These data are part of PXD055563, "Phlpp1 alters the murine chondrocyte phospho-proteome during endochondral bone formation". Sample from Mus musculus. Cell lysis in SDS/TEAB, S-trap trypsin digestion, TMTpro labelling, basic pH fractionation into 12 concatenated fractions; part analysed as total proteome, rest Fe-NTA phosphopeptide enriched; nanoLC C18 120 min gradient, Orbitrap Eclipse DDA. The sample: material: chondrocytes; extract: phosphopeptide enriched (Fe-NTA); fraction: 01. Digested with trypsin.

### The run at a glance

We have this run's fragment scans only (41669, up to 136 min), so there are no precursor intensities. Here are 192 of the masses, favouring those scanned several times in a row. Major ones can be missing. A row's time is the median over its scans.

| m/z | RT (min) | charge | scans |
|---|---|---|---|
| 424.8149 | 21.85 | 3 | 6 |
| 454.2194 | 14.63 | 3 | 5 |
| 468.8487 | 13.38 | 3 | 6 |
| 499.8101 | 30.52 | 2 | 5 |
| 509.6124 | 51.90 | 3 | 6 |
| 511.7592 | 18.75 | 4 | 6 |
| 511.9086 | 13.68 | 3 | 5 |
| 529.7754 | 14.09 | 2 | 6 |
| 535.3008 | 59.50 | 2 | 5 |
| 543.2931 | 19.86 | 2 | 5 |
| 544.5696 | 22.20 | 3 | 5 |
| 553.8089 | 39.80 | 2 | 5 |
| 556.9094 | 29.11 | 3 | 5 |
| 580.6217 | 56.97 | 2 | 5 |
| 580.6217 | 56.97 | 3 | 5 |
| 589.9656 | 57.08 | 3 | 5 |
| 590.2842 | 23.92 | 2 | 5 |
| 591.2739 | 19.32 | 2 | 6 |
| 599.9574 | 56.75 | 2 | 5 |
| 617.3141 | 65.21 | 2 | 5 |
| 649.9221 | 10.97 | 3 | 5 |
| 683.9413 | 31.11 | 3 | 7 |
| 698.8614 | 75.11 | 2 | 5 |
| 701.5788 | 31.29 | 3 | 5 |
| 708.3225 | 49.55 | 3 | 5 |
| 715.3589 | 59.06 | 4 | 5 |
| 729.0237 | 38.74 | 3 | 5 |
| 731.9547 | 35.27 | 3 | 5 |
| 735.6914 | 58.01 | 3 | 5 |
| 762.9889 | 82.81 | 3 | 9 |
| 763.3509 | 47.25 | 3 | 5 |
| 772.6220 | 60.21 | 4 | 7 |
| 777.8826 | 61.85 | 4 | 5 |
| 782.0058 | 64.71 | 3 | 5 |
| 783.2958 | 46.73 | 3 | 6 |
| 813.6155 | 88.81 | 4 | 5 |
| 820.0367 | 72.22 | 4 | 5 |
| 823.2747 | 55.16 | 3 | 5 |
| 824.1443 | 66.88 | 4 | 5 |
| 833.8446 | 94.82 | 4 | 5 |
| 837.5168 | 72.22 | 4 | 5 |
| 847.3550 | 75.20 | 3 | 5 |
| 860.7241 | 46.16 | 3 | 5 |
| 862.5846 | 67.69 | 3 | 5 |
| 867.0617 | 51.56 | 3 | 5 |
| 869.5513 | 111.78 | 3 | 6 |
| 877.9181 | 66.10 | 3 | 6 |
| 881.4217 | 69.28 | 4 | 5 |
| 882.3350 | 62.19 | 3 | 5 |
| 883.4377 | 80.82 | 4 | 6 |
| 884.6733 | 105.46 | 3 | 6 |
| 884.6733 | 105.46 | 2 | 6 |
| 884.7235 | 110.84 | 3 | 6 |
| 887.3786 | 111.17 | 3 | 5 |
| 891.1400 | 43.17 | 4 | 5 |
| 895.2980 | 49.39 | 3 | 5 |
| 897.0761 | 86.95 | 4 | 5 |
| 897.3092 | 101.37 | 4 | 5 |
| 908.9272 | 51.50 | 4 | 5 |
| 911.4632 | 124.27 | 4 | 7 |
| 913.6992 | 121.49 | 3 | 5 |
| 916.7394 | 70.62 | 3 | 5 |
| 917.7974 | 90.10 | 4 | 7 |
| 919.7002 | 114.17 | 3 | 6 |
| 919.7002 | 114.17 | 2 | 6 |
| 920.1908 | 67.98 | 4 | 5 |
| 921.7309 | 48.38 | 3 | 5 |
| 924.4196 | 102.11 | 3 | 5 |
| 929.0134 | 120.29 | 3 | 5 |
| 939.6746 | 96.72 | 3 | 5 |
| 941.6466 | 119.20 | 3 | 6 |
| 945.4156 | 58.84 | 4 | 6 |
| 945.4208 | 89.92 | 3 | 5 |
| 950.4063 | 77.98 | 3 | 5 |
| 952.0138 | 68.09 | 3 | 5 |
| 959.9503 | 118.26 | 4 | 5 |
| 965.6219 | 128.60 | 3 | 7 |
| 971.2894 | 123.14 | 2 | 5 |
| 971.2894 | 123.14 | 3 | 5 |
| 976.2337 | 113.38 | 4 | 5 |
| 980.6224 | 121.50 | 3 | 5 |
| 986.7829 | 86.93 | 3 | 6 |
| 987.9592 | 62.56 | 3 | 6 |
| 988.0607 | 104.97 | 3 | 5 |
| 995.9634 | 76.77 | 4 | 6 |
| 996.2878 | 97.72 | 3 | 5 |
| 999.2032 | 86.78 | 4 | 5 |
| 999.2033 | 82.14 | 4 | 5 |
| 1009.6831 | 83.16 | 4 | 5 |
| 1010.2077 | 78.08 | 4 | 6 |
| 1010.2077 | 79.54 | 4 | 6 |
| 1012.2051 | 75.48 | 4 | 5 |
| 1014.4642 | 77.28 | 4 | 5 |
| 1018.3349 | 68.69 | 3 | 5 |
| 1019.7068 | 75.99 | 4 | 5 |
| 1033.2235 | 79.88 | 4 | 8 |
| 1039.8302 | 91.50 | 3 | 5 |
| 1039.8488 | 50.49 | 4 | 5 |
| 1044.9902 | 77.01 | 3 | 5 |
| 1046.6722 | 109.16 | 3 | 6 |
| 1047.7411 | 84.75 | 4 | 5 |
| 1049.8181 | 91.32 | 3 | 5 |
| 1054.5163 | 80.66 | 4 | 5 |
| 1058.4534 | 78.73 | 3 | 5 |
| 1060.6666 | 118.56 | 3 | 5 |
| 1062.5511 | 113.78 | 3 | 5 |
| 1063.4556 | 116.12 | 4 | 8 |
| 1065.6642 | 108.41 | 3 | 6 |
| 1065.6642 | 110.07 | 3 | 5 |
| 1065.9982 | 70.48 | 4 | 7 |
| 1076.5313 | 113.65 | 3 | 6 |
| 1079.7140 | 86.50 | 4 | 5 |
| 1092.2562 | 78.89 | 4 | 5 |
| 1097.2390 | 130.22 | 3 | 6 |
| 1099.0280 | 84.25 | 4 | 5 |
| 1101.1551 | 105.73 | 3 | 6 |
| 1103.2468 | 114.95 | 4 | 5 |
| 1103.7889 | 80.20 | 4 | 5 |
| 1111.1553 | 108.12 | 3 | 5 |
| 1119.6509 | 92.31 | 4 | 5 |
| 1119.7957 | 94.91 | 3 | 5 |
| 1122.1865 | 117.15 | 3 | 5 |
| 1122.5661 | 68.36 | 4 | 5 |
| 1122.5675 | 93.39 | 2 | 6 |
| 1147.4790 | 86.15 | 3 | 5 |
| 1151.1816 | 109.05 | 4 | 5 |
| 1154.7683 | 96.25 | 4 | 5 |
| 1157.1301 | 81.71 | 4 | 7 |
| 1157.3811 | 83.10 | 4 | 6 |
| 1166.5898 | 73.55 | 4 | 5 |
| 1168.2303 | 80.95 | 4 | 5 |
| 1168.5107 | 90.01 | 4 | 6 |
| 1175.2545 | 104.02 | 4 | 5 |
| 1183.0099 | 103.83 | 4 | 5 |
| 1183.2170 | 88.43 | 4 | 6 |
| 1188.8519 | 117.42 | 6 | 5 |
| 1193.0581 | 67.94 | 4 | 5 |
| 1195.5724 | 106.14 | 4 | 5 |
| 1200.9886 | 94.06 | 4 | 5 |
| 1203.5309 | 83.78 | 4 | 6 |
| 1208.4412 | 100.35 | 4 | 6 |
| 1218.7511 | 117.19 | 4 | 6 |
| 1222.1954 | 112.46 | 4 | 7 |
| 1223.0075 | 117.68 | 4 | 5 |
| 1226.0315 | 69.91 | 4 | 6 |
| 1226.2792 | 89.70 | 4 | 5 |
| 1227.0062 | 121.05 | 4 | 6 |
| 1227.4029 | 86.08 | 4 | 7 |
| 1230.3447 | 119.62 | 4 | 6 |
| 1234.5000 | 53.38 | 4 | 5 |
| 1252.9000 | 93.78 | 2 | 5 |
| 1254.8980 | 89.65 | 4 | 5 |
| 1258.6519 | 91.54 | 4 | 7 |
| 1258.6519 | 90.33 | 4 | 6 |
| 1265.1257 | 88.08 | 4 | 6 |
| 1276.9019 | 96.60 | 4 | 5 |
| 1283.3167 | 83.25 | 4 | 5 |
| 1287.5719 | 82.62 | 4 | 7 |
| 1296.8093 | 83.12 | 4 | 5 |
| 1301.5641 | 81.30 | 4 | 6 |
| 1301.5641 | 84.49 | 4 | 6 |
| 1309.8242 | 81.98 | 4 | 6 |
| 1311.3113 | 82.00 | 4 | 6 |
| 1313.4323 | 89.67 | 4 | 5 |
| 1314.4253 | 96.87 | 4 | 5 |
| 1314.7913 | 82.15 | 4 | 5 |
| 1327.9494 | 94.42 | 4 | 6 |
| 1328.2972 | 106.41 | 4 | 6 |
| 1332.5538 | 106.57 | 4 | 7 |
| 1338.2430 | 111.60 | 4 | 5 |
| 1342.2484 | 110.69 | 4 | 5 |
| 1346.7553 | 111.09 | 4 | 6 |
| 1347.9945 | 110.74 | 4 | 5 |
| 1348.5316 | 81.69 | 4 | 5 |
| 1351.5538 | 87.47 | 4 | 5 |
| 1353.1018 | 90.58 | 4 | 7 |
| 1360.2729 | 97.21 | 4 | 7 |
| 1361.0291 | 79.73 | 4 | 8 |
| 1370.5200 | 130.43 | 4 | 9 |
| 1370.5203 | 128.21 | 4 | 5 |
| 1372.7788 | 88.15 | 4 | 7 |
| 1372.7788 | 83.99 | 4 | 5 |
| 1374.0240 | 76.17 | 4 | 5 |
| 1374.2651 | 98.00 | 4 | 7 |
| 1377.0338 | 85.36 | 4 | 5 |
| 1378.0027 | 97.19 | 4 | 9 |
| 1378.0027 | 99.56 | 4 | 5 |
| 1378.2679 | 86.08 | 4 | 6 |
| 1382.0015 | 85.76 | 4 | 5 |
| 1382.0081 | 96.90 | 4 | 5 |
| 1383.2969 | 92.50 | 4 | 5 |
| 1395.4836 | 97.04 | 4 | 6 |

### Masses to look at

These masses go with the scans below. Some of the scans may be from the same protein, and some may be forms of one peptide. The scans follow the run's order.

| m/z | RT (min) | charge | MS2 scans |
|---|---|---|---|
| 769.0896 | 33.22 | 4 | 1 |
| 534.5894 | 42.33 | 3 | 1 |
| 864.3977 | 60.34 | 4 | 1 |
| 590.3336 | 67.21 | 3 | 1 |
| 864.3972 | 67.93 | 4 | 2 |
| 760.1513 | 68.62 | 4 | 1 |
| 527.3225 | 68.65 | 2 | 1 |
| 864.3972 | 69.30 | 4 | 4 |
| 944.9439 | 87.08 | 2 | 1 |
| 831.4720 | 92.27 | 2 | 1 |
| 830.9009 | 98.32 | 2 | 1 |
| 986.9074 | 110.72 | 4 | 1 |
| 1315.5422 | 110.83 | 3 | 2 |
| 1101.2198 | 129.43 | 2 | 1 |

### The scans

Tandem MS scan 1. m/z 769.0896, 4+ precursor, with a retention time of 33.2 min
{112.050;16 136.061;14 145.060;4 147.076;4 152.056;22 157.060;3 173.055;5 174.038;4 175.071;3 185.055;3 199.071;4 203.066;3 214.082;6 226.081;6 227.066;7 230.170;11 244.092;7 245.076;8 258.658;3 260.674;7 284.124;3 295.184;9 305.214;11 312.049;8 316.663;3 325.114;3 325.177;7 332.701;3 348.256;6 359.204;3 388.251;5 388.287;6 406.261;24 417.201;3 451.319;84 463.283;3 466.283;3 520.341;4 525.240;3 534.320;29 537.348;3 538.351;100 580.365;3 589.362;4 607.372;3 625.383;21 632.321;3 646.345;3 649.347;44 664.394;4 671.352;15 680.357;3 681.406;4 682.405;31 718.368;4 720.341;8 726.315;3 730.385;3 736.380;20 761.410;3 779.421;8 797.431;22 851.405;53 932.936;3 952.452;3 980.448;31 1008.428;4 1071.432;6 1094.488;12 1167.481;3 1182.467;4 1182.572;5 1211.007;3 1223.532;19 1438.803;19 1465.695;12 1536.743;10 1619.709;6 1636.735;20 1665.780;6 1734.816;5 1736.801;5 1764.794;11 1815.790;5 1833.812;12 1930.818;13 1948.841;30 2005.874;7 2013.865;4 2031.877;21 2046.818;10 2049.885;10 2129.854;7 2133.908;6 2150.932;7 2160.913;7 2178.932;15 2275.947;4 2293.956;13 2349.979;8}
Ion assignments: 538.351 is y2 | 451.319 is y1 | 851.405 is b5 | 649.347 is b3 | 682.405 is y4 | 980.448 is b6 | 1948.841 is b14-98 | 534.320 is b2 | 406.261 is b1 | 797.431 is y5 | 625.383 is y3 | 736.380 is b4 | 1636.735 is b11 | 1223.532 is b8 | 2178.932 is b16-98 | 2293.956 is b17-98 | 1833.812 is b13-98 | 1094.488 is b7 | 1764.794 is b12 | 305.214 is whole tag | 2046.818 is b14 | 2049.885 is b15-98 | 245.076 is int(DE) | 779.421 is y5-18 | 227.066 is int(DE-18) | 260.674 is y2-18^2+ | 2129.854 is b15-18 | 244.092 is int(QD) | 1619.709 is b11-17 | 1736.801 is a12 | 173.055 is int(DG) | 520.341 is y2-18 | 664.394 is y4-18 | 145.060 is int(GS) | 718.368 is b4-18 | 147.076 is int(SS-28) | 632.321 is b3-17 | 175.071 is int(SS) | 157.060 is int(SS-18) | 952.452 is a6 | 203.066 is int(DS) | 185.055 is int(DS-18) | 607.372 is y3-18 | 332.701 is y4-18^2+
Call: (tmtpro)-TQDSDENEQERQS(ph)DTEDGSSK(tmtpro)
Confidence: 0.95
Not ruled out: (tmtpro)-TQDSDENEQERQSDT(ph)EDGSSK(tmtpro) (0.05)
The doubt is over which residue is modified.
Source protein: Protein phosphatase 1 regulatory subunit 12A (Ppp1r12a, Q9DBR7)

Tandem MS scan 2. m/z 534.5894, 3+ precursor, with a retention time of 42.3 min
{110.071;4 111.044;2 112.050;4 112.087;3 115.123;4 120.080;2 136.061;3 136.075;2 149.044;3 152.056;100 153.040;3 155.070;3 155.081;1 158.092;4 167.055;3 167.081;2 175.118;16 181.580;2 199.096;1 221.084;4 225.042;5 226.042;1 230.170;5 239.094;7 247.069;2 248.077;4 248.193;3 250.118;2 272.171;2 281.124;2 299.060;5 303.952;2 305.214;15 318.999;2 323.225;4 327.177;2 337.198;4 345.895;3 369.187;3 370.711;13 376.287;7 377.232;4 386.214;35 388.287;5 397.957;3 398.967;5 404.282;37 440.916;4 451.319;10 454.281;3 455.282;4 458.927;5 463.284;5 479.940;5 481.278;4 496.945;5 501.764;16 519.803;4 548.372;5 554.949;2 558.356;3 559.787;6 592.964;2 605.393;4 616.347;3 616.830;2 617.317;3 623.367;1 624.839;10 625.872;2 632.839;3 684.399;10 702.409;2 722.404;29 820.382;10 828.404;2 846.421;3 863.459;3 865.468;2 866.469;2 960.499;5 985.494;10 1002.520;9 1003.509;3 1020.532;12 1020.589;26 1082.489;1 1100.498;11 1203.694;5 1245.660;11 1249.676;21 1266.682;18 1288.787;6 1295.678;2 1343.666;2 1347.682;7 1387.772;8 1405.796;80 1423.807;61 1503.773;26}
Ion assignments: 404.282 is b1 | 386.214 is y3 | 722.404 is y6-98 | 175.118 is y1 | 305.214 is whole tag | 1100.498 is y10-98 | 684.399 is b5-98 | 820.382 is y6 | 376.287 is a1 | 559.787 is b8-98^2+ | 158.092 is y1-17 | 558.356 is b3 | 369.187 is y3-17 | 112.087 is immonium R-17
Call: (tmtpro)-VPGGS(ph)PRT(ph)PNR
Confidence: 0.55
Source protein: Cytoplasmic dynein 1 light intermediate chain 1 (Dync1li1, Q8R1Q8), if the peptide is right

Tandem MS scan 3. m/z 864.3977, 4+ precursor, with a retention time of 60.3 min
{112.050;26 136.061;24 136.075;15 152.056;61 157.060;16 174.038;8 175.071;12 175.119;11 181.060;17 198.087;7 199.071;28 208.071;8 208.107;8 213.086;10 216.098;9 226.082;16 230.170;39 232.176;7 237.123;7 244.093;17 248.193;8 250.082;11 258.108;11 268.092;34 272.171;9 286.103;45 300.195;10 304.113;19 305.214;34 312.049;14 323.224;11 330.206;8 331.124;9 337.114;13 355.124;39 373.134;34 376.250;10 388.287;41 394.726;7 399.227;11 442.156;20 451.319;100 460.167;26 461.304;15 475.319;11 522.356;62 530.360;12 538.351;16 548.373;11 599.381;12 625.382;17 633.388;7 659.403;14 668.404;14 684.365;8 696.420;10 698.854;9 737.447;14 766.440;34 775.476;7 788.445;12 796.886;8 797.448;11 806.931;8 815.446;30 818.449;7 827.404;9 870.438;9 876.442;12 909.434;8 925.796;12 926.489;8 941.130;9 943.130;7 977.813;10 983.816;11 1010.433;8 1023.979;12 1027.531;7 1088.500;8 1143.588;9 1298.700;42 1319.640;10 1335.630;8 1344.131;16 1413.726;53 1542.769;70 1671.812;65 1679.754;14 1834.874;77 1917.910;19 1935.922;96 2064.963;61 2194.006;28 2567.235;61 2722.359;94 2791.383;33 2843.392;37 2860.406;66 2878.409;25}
Ion assignments: 451.319 is y1 | 1834.874 is y12 | 1542.769 is y10 | 1671.812 is y11 | 522.356 is y2 | 1413.726 is y9 | 286.103 is b3-18 | 1298.700 is y8 | 305.214 is whole tag | 373.134 is b4-18 | 199.071 is b2-18 | 460.167 is b5-18 | 304.113 is b3 | 1917.910 is y13-98 | 136.075 is immonium Y | 737.447 is y4 | 659.403 is int(PK(tmtpro)E) | 1023.979 is y14-98^2+ | 788.445 is int(PK(tmtpro)EE) | 827.404 is y11-18^2+ | 698.854 is y9-17^2+ | 909.434 is y12-17^2+ | 1088.500 is y15-98^2+ | 633.388 is y3-17
Call: (ac)-SSSSSSSPK(tmtpro)EET(ph)YEEDREFESQAK(tmtpro)
Confidence: 0.80
Not ruled out: (ac)-SSSSSSSPK(tmtpro)EETYEEDREFES(ph)QAK(tmtpro) (0.10); (ac)-SSSSSSS(ph)PK(tmtpro)EETYEEDREFESQAK(tmtpro) (0.05)
The doubt is over which residue is modified.
Source protein: RRM domain-containing protein (Hnrnpll, Q3UXJ3)

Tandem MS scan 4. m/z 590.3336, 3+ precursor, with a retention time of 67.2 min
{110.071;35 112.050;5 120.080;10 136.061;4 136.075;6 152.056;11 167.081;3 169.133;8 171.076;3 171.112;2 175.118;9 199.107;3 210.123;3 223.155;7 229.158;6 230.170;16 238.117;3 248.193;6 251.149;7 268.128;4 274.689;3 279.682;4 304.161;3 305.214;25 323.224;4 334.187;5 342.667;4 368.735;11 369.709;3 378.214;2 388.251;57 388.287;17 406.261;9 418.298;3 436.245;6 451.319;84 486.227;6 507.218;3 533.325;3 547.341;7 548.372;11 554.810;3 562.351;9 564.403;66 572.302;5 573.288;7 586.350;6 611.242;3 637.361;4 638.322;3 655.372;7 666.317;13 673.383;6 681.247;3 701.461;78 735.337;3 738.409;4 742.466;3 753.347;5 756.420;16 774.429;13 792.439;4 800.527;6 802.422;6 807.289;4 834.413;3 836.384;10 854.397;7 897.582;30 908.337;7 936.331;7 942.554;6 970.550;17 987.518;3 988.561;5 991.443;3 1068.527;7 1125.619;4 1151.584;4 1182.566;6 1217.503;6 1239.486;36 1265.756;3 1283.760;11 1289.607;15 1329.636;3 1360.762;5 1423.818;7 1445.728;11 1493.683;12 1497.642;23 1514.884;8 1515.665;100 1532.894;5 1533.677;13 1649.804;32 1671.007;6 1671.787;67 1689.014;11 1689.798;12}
Ion assignments: 451.319 is y1 | 701.461 is y3 | 564.403 is y2 | 110.071 is immonium H | 897.582 is y5 | 305.214 is whole tag | 970.550 is b7-98 | 666.317 is b3-18 | 774.429 is b5-98 | 1283.760 is y9 | 854.397 is b5-18 | 1068.527 is b7 | 486.227 is b1 | 586.350 is b3-98 | 800.527 is y4 | 673.383 is b4-98 | 334.187 is int(PVH) | 753.347 is b4-18 | 1265.756 is y9-18
Call: (tmtpro)-T(ph)PTSTPVHLK(tmtpro)
Confidence: 0.99
Source protein: YEATS domain-containing protein 2 (Yeats2, Q3TUF7)

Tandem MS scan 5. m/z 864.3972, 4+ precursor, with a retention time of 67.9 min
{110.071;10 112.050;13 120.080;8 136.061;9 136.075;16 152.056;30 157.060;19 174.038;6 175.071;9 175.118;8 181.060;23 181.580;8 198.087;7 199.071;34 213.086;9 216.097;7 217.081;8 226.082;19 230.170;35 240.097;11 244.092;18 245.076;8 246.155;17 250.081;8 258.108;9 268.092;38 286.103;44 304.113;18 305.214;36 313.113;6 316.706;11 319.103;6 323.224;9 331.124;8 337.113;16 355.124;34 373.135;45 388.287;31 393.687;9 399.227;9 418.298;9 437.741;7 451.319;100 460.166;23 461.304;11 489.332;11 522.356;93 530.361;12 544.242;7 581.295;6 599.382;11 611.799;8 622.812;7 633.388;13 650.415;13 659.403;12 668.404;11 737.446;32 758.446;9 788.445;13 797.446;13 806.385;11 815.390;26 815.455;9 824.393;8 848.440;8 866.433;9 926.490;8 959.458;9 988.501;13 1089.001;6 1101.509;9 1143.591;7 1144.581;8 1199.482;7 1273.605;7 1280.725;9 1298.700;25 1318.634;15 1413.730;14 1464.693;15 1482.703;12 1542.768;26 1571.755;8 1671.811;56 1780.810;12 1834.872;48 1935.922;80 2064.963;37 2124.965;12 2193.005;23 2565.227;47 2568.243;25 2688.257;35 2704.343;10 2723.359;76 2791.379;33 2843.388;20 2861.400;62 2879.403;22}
Ion assignments: 451.319 is y1 | 522.356 is y2 | 1671.811 is y11 | 1834.872 is y12 | 373.135 is b4-18 | 286.103 is b3-18 | 305.214 is whole tag | 2688.257 is y16-18 | 199.071 is b2-18 | 737.446 is y4 | 1542.768 is y10 | 1298.700 is y8 | 460.166 is b5-18 | 2879.403 is y19-98 | 304.113 is b3 | 136.075 is immonium Y | 1413.730 is y9 | 633.388 is y3-17 | 650.415 is y3 | 788.445 is int(PK(tmtpro)EE) | 659.403 is int(PK(tmtpro)E) | 959.458 is y13-98^2+ | 217.081 is b2 | 120.080 is immonium F
Call: (ac)-SSSSSSSPK(tmtpro)EET(ph)YEEDREFESQAK(tmtpro)
Confidence: 0.55
Not ruled out: (ac)-SSSSSSS(ph)PK(tmtpro)EETYEEDREFESQAK(tmtpro) (0.30); (ac)-SSSS(ph)SSSPK(tmtpro)EETYEEDREFESQAK(tmtpro) (0.05)
The doubt is over which residue is modified.
Source protein: RRM domain-containing protein (Hnrnpll, Q3UXJ3)

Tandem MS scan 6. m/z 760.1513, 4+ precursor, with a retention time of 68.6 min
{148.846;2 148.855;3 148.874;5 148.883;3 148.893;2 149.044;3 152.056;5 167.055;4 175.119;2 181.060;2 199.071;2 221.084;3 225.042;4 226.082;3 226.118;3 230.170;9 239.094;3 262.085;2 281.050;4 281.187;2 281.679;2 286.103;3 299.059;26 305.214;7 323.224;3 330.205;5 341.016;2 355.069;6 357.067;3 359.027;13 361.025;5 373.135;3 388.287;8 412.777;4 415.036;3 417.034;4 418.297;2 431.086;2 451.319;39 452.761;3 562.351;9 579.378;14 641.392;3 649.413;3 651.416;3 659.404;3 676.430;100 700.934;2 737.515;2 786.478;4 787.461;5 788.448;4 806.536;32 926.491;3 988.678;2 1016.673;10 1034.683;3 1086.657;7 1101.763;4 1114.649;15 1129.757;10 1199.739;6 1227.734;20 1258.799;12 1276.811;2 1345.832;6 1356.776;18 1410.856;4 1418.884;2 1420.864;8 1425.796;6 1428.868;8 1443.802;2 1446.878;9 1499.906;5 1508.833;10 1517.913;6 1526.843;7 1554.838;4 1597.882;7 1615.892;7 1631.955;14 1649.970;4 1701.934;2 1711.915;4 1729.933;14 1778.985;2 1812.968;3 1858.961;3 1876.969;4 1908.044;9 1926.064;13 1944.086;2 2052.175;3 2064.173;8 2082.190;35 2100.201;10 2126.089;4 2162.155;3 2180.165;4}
Ion assignments: 676.430 is y3 | 451.319 is y1 | 806.536 is b2-98 | 1227.734 is b5 | 1356.776 is b6 | 1114.649 is b4 | 1631.955 is b10-98 | 579.378 is y2 | 1729.933 is b10 | 1258.799 is b6-98 | 1016.673 is b4-98 | 1129.757 is b5-98 | 1908.044 is b12-98 | 562.351 is y2-17 | 1446.878 is b8-98 | 1597.882 is b9-18 | 1526.843 is b8-18 | 305.214 is whole tag | 1086.657 is a4 | 1615.892 is b9 | 1517.913 is b9-98 | 1345.832 is b7-98 | 1425.796 is b7-18 | 1199.739 is a5 | 787.461 is y4-17 | 330.205 is y3-17^2+ | 1711.915 is b10-18 | 786.478 is y4-18 | 1876.969 is b11 | 452.761 is b2^2+ | 226.118 is int(QP) | 1858.961 is b11-18 | 1812.968 is b11-64 | 659.404 is y3-17 | 1778.985 is b11-98 | 1701.934 is a10 | 737.515 is b1 | 281.679 is y2-17^2+ | 1443.802 is b7 | 262.085 is int(NM(ox))
Call: (tmtpro)-K(tmtpro)S(ph)PLIESTANM(ox)ENNQPQK(tmtpro)
Confidence: 0.99
Source protein: Protein phosphatase 1 regulatory subunit 12A (Ppp1r12a, Q9DBR7)

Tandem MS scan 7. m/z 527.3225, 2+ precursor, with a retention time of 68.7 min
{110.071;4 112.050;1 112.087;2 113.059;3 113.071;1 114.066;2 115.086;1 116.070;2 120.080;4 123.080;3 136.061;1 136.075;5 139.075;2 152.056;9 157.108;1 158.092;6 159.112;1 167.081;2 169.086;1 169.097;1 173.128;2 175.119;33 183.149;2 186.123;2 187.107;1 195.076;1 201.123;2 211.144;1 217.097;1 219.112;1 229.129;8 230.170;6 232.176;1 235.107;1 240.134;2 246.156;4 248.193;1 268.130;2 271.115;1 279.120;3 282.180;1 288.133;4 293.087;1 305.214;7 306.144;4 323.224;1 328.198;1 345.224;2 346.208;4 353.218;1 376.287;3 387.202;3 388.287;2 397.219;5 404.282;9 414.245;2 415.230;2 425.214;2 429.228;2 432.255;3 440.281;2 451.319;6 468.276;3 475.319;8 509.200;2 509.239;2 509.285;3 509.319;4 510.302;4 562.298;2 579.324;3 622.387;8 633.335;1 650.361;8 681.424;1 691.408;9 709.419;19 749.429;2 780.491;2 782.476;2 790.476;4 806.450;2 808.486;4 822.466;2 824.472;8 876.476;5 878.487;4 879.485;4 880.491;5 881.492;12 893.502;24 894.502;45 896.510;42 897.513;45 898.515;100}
Ion assignments: 175.119 is y1 | 709.419 is b4 | 691.408 is b4-18 | 404.282 is b1 | 475.319 is b2 | 229.129 is y2-17 | 622.387 is b3 | 650.361 is y6 | 305.214 is whole tag | 158.092 is y1-17 | 246.156 is y2 | 808.486 is b5 | 120.080 is immonium F | 790.476 is b5-18 | 288.133 is int(AFS-18) | 306.144 is int(AFS) | 376.287 is a1 | 579.324 is y5 | 432.255 is y4 | 112.087 is immonium R-17 | 414.245 is y4-18 | 345.224 is y3 | 780.491 is a5 | 415.230 is y4-17 | 562.298 is y5-17 | 633.335 is y6-17 | 328.198 is y3-17 | 157.108 is y1-18 | 681.424 is a4
Call: (tmtpro)-VAFSVAR
Confidence: 0.99
Source protein: Large ribosomal subunit protein uL3 (Rpl3, P27659)

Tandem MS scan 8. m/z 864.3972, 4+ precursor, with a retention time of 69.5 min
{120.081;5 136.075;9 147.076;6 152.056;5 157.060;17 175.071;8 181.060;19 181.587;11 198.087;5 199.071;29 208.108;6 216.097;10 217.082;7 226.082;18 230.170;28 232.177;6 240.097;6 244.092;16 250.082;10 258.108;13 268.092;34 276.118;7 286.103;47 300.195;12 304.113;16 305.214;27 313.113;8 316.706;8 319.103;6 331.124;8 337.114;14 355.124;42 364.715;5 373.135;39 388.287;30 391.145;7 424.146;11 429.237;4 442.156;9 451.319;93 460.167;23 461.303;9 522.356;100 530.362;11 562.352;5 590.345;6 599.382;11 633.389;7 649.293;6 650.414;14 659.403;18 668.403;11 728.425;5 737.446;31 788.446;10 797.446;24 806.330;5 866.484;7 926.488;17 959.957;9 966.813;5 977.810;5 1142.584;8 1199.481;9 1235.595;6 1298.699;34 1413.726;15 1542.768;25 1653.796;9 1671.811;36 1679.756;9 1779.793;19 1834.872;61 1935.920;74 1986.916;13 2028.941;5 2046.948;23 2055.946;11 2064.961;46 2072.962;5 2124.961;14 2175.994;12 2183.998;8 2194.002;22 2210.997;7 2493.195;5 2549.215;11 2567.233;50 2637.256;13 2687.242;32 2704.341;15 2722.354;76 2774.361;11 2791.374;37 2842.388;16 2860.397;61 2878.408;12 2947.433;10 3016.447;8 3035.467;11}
Ion assignments: 522.356 is y2 | 451.319 is y1 | 1935.920 is y13 | 1834.872 is y12 | 286.103 is b3-18 | 2064.961 is y14 | 373.135 is b4-18 | 1671.811 is y11 | 1298.699 is y8 | 737.446 is y4 | 199.071 is b2-18 | 305.214 is whole tag | 1542.768 is y10 | 2046.948 is y14-18 | 460.167 is b5-18 | 2194.002 is y15 | 659.403 is int(PK(tmtpro)E) | 157.060 is int(SS-18) | 304.113 is b3 | 1413.726 is y9 | 650.414 is y3 | 2175.994 is y15-18 | 530.362 is int(PK(tmtpro)) | 216.097 is int(SQ) | 788.446 is int(PK(tmtpro)EE) | 959.957 is y13-17^2+ | 1653.796 is y11-18 | 136.075 is immonium Y | 175.071 is int(SS) | 633.389 is y3-17 | 276.118 is a3 | 217.082 is b2 | 391.145 is b4 | 866.484 is y5 | 147.076 is int(SS-28) | 198.087 is int(SQ-18) | 562.352 is int(K(tmtpro)E) | 120.081 is immonium F
Call: (ac)-SSSSSSS(ph)PK(tmtpro)EETYEEDREFESQAK(tmtpro)
Confidence: 0.80
Not ruled out: (ac)-SSSSSS(ph)SPK(tmtpro)EETYEEDREFESQAK(tmtpro) (0.05); (ac)-SSSSSSSPK(tmtpro)EET(ph)YEEDREFESQAK(tmtpro) (0.05); (ac)-SSSSS(ph)SSPK(tmtpro)EETYEEDREFESQAK(tmtpro) (0.05)
The doubt is over which residue is modified.
Source protein: RRM domain-containing protein (Hnrnpll, Q3UXJ3)

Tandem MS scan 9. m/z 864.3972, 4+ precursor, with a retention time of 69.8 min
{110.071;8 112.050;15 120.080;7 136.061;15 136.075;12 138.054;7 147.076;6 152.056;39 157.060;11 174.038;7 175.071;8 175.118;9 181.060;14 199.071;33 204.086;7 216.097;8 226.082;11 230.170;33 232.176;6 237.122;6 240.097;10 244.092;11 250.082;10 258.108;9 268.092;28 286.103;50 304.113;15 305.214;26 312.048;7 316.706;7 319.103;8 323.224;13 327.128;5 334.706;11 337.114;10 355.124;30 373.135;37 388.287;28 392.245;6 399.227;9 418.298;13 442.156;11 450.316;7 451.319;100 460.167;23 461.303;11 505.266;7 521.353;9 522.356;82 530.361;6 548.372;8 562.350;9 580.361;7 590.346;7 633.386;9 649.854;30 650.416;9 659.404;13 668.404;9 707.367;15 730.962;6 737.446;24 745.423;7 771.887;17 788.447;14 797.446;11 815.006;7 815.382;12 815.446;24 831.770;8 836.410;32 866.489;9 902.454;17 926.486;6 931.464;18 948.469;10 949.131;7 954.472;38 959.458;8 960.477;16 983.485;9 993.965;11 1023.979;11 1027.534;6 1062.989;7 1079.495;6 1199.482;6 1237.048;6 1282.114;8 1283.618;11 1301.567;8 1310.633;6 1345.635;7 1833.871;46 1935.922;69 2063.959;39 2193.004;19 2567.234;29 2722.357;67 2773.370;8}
Ion assignments: 451.319 is y1 | 522.356 is y2 | 286.103 is b3-18 | 373.135 is b4-18 | 199.071 is b2-18 | 836.410 is y11^2+ | 649.854 is y8^2+ | 305.214 is whole tag | 737.446 is y4 | 460.167 is b5-18 | 771.887 is y10^2+ | 707.367 is y9^2+ | 304.113 is b3 | 788.447 is int(PK(tmtpro)EE) | 659.404 is int(PK(tmtpro)E) | 136.075 is immonium Y | 1023.979 is y14-98^2+ | 866.489 is y5 | 633.386 is y3-17 | 650.416 is y3 | 959.458 is y13-98^2+ | 120.080 is immonium F | 1310.633 is b10
Call: (ac)-SSSSSSSPK(tmtpro)EET(ph)YEEDREFESQAK(tmtpro)
Confidence: 0.95
Source protein: RRM domain-containing protein (Hnrnpll, Q3UXJ3)

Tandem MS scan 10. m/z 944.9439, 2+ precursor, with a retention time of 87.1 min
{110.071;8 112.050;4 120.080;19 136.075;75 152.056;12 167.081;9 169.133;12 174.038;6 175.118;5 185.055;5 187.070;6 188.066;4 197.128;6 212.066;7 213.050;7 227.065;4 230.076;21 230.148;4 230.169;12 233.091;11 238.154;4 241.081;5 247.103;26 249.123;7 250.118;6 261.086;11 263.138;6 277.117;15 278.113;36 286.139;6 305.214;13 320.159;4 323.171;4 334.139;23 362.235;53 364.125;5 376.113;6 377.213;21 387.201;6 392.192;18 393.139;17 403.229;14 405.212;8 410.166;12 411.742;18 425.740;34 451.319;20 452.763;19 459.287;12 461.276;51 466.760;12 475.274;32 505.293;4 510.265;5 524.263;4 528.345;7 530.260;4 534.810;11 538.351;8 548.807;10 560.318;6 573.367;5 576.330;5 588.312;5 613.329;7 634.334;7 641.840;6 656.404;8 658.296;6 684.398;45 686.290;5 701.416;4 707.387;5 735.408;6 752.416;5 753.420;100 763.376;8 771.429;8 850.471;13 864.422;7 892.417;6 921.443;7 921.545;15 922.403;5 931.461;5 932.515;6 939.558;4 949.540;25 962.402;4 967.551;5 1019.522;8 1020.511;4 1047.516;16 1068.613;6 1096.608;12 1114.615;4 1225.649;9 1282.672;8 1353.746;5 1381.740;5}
Ion assignments: 753.420 is b5-98 | 136.075 is immonium Y | 362.235 is b1 | 684.398 is b4 | 247.103 is y2 | 949.540 is b7-98 | 334.139 is int(FEG) | 230.076 is y2-17 | 120.080 is immonium F | 393.139 is y3-17 | 1047.516 is b7 | 305.214 is whole tag | 850.471 is b6-98 | 410.166 is y3 | 459.287 is b2 | 1096.608 is b8-98 | 1225.649 is b9-98 | 1019.522 is a7 | 1282.672 is b10-98 | 656.404 is a4 | 528.345 is a3 | 286.139 is int(EGV) | 686.290 is int(PPQS(ph)PV) | 1381.740 is b11-98 | 364.125 is int(S(ph)PV) | 320.159 is int(GVY) | 323.171 is int(PPQ) | 530.260 is int(PVFEG)
Call: (tmtpro)-GPPQS(ph)PVFEGVYNN
Confidence: 0.99
Source protein: Ataxin-2-like protein (Atxn2l, Q7TQH0)

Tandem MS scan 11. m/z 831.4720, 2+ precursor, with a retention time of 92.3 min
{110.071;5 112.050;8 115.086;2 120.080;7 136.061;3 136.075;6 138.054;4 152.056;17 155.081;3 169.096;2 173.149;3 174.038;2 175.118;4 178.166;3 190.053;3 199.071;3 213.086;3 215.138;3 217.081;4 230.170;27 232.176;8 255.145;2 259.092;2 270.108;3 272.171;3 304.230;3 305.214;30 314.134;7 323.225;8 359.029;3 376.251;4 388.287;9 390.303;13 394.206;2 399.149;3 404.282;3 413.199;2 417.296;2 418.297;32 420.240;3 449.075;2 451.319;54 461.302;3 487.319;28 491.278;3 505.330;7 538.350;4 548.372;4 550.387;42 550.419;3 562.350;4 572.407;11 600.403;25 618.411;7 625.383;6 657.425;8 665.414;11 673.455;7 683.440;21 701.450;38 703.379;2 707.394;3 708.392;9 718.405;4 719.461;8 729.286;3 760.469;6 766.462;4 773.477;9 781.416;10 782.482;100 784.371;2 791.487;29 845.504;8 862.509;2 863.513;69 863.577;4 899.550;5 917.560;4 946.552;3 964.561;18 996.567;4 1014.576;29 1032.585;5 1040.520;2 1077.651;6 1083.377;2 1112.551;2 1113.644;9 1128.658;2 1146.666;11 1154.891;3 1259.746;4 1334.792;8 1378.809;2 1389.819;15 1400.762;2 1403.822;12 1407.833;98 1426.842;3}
Ion assignments: 782.482 is precursor-98^2+ | 863.513 is y5 | 451.319 is y1 | 550.387 is y2 | 701.450 is b4-98 | 418.297 is b1 | 305.214 is whole tag | 1014.576 is b7-98 | 487.319 is b2-98 | 600.403 is b3-98 | 964.561 is y6 | 390.303 is a1 | 1146.666 is y8-98 | 665.414 is y3 | 781.416 is b4-18 | 1113.644 is b8-98 | 845.504 is y5-18 | 314.134 is int(PTD) | 1077.651 is y7 | 899.550 is b6-98 | 217.081 is int(TD) | 766.462 is y4 | 946.552 is y6-18 | 215.138 is int(LT) | 199.071 is int(TD-18) | 1112.551 is b7 | 413.199 is int(PTDV)
Call: (tmtpro)-LS(ph)LTPTDVK(tmtpro)
Confidence: 0.85
Not ruled out: (tmtpro)-LSLT(ph)PTDVK(tmtpro) (0.15)
The doubt is over which residue is modified.
Source protein: Ataxin-2-like protein (Atxn2l, Q7TQH0)

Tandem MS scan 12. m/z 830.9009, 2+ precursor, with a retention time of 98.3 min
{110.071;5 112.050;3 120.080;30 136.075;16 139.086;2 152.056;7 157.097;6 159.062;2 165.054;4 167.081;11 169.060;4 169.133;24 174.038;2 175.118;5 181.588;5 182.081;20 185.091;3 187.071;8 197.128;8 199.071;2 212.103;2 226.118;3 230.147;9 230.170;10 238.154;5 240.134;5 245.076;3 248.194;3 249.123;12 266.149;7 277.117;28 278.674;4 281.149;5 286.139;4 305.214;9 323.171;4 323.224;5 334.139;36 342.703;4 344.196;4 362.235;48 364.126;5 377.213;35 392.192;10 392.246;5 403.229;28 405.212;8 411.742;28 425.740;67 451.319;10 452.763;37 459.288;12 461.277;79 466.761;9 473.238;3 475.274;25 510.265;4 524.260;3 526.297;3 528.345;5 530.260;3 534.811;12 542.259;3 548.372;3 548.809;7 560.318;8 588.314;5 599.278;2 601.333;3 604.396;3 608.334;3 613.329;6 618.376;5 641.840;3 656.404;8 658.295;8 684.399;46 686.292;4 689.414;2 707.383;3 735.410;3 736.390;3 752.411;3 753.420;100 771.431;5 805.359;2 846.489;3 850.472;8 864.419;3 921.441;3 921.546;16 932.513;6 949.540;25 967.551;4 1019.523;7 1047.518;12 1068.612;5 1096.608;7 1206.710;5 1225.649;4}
Relative to scan 10, the neutral mass is about 228.09 Da lighter. The peaks in common include scan 10's b1, b2, b4 and b7. Moved by the same mass: scan 10's y3 to 182.081 (y1 here).
Ion assignments: 753.420 is b5-98 | 362.235 is b1 | 684.399 is b4 | 334.139 is int(FEG) | 120.080 is immonium F | 949.540 is b7-98 | 182.081 is y1 | 136.075 is immonium Y | 459.288 is b2 | 1047.518 is b7 | 305.214 is whole tag | 850.472 is b6-98 | 656.404 is a4 | 1019.523 is a7 | 1096.608 is b8-98 | 281.149 is y2 | 364.126 is int(S(ph)PV) | 528.345 is a3 | 1225.649 is b9-98 | 323.171 is int(PPQ) | 686.292 is int(PPQS(ph)PV) | 344.196 is int(PVF) | 286.139 is int(EGV) | 530.260 is int(PVFEG) | 473.238 is int(PVFE)
Call: (tmtpro)-GPPQS(ph)PVFEGVY
Confidence: 0.99
Source protein: Ataxin-2-like protein (Atxn2l, Q7TQH0)

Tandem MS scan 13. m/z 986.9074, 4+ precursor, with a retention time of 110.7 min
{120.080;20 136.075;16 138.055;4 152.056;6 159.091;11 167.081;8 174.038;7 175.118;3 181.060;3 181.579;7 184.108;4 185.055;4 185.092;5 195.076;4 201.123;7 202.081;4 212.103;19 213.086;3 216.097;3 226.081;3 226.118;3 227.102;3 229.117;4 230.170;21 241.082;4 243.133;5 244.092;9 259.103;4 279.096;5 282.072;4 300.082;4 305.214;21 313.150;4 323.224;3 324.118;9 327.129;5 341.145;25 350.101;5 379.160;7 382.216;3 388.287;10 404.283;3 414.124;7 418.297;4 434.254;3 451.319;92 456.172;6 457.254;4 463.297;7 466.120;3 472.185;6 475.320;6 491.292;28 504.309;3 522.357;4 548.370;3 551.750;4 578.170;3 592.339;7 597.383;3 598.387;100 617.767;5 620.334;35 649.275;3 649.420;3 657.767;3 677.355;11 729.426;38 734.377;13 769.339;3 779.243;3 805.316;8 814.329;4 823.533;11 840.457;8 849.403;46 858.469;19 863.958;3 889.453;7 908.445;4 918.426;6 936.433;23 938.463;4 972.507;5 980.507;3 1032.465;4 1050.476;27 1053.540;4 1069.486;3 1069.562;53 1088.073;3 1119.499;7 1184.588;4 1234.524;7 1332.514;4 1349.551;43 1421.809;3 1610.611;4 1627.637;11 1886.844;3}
Ion assignments: 598.387 is y2 | 451.319 is y1 | 1069.562 is y6 | 849.403 is b5 | 1349.551 is b10-98 | 729.426 is y3 | 620.334 is b2 | 491.292 is b1 | 1050.476 is b7 | 341.145 is int(PNE) | 936.433 is b6 | 305.214 is whole tag | 120.080 is immonium F | 212.103 is int(PN) | 858.469 is y4 | 136.075 is immonium Y | 734.377 is b4 | 159.091 is immonium W | 1627.637 is b12-98 | 677.355 is b3 | 244.092 is int(NE) | 840.457 is y4-18 | 592.339 is a2 | 1119.499 is b8-98 | 463.297 is a1 | 201.123 is int(DL-28) | 1234.524 is b9-98 | 456.172 is int(DPNE) | 918.426 is b6-18 | 472.185 is int(PNEM) | 972.507 is y5 | 327.129 is int(DPN) | 350.101 is int(SDM(ox)) | 279.096 is int(DY) | 185.092 is int(DP-28) | 243.133 is int(LE) | 1184.588 is y7 | 184.108 is int(PN-28) | 229.117 is int(DL) | 908.445 is a6 | 1332.514 is b9 | 1032.465 is b7-18 | 259.103 is int(SNG) | 202.081 is int(SN) | 213.086 is int(DP) | 226.081 is int(NE-18) | 216.097 is int(NE-28)
Call: (tmtpro)-WEGGDSNS(ph)DDYDLESDM(ox)SNGWDPNEMFK(tmtpro)
Confidence: 0.98
Source protein: Ataxin-2-like protein (Atxn2l, Q7TQH0)

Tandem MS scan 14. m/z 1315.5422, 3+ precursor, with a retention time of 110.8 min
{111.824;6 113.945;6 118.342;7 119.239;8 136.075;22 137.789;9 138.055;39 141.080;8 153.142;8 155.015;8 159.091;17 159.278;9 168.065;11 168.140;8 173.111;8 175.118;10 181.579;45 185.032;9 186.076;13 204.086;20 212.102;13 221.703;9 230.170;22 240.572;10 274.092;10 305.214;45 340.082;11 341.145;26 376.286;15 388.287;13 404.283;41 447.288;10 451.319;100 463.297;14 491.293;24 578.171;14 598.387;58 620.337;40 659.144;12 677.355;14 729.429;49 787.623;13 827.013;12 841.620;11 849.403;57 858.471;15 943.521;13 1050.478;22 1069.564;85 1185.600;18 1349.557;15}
The same neutral mass as scan 13, at another charge and at about the same time. The peaks in common include scan 13's b3, b5, b7, y1, y2, y3, y4 and y6.
Ion assignments: 451.319 is y1 | 1069.564 is y6 | 598.387 is y2 | 849.403 is b5 | 729.429 is y3 | 305.214 is whole tag | 620.337 is b2 | 341.145 is int(PNE) | 491.293 is b1 | 1050.478 is b7 | 136.075 is immonium Y | 159.091 is immonium W | 858.471 is y4 | 1349.557 is b10-98 | 677.355 is b3 | 463.297 is a1 | 212.102 is int(PN)
Call: (tmtpro)-WEGGDSNS(ph)DDYDLESDM(ox)SNGWDPNEMFK(tmtpro)
Confidence: 0.75
Source protein: Ataxin-2-like protein (Atxn2l, Q7TQH0), if the peptide is right

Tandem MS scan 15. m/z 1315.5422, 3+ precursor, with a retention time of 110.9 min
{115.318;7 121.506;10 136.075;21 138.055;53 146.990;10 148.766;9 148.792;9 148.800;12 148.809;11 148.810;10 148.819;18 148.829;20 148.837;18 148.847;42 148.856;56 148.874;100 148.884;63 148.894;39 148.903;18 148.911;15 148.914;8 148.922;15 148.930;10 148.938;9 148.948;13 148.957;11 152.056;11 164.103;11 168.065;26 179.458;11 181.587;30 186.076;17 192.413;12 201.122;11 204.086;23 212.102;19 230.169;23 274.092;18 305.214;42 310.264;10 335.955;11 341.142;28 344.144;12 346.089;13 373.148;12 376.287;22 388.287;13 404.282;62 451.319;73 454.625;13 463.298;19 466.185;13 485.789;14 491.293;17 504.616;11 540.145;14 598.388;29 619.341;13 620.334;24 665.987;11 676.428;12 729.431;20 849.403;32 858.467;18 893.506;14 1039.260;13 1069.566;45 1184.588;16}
Same neutral mass as scan 13, in a different charge state and at about the same time. A modification may sit on another residue here, which would move the fragments between the two sites. Shared peaks include scan 13's b2, b5, y1, y2, y3, y4, y6 and y7.
Ion assignments: 451.319 is y1 | 1069.566 is y6 | 305.214 is whole tag | 849.403 is b5 | 598.388 is y2 | 341.142 is int(PNE) | 620.334 is b2 | 136.075 is immonium Y | 729.431 is y3 | 463.298 is a1 | 858.467 is y4 | 491.293 is b1 | 1184.588 is y7
Call: (tmtpro)-WEGGDS(ph)NSDDYDLESDM(ox)SNGWDPNEMFK(tmtpro)
Confidence: 0.55
Not ruled out: (tmtpro)-WEGGDSNS(ph)DDYDLESDM(ox)SNGWDPNEMFK(tmtpro) (0.20); (tmtpro)-WEGGDSNSDDY(ph)DLESDM(ox)SNGWDPNEMFK(tmtpro) (0.10)
The doubt is over which residue is modified.
Source protein: Ataxin-2-like protein (Atxn2l, Q7TQH0), if the peptide is right

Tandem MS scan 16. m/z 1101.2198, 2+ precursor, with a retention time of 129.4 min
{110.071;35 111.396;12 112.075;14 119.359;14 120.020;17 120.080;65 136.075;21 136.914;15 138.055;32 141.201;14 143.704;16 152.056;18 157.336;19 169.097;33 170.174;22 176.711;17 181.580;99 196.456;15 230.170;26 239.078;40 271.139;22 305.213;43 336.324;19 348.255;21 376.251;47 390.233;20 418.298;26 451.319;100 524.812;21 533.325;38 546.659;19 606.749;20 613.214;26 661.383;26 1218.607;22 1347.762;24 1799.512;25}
Ion assignments: nothing assigned
Call: unidentified

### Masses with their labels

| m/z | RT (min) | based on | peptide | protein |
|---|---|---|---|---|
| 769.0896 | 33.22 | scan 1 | (tmtpro)-TQDSDENEQERQS(ph)DTEDGSSK(tmtpro) (site uncertain) | Ppp1r12a |
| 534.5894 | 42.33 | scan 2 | (tmtpro)-VPGGS(ph)PRT(ph)PNR (uncertain) | Dync1li1, if the peptide is right |
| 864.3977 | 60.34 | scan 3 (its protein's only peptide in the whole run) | (ac)-SSSSSSSPK(tmtpro)EET(ph)YEEDREFESQAK(tmtpro) (site uncertain) | Hnrnpll (rests on one peptide) |
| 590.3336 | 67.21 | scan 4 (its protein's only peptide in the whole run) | (tmtpro)-T(ph)PTSTPVHLK(tmtpro) | Yeats2 (rests on one peptide) |
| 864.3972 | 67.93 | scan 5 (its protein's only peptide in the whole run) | (ac)-SSSSSSSPK(tmtpro)EET(ph)YEEDREFESQAK(tmtpro) (site uncertain) | Hnrnpll (rests on one peptide) |
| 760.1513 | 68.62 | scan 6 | (tmtpro)-K(tmtpro)S(ph)PLIESTANM(ox)ENNQPQK(tmtpro) | Ppp1r12a |
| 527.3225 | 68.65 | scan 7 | (tmtpro)-VAFSVAR | Rpl3 |
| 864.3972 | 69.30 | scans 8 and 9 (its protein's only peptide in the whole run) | (ac)-SSSSSSSPK(tmtpro)EET(ph)YEEDREFESQAK(tmtpro) | Hnrnpll (rests on one peptide) |
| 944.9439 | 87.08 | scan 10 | (tmtpro)-GPPQS(ph)PVFEGVYNN | Atxn2l |
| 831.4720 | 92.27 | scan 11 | (tmtpro)-LS(ph)LTPTDVK(tmtpro) (site uncertain) | Atxn2l |
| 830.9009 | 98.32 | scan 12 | (tmtpro)-GPPQS(ph)PVFEGVY | Atxn2l |
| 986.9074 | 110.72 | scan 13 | (tmtpro)-WEGGDSNS(ph)DDYDLESDM(ox)SNGWDPNEMFK(tmtpro) | Atxn2l |
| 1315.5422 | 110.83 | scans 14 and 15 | (tmtpro)-WEGGDSNS(ph)DDYDLESDM(ox)SNGWDPNEMFK(tmtpro) (uncertain) | Atxn2l, if the peptide is right |
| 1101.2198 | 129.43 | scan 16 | unlabelled | - |

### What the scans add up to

- Scans 1 and 6: 2 peptides of Protein phosphatase 1 regulatory subunit 12A (Ppp1r12a, Q9DBR7). These scans cover residues 298-315 and 858-878 of its 1029 residues.
- Scans 10, 11, 12 and 13: 4 peptides of Ataxin-2-like protein (Atxn2l, Q7TQH0). These scans cover residues 105-118, 229-256 and 502-510 of its 1049 residues. Scans 14 and 15 may belong here too.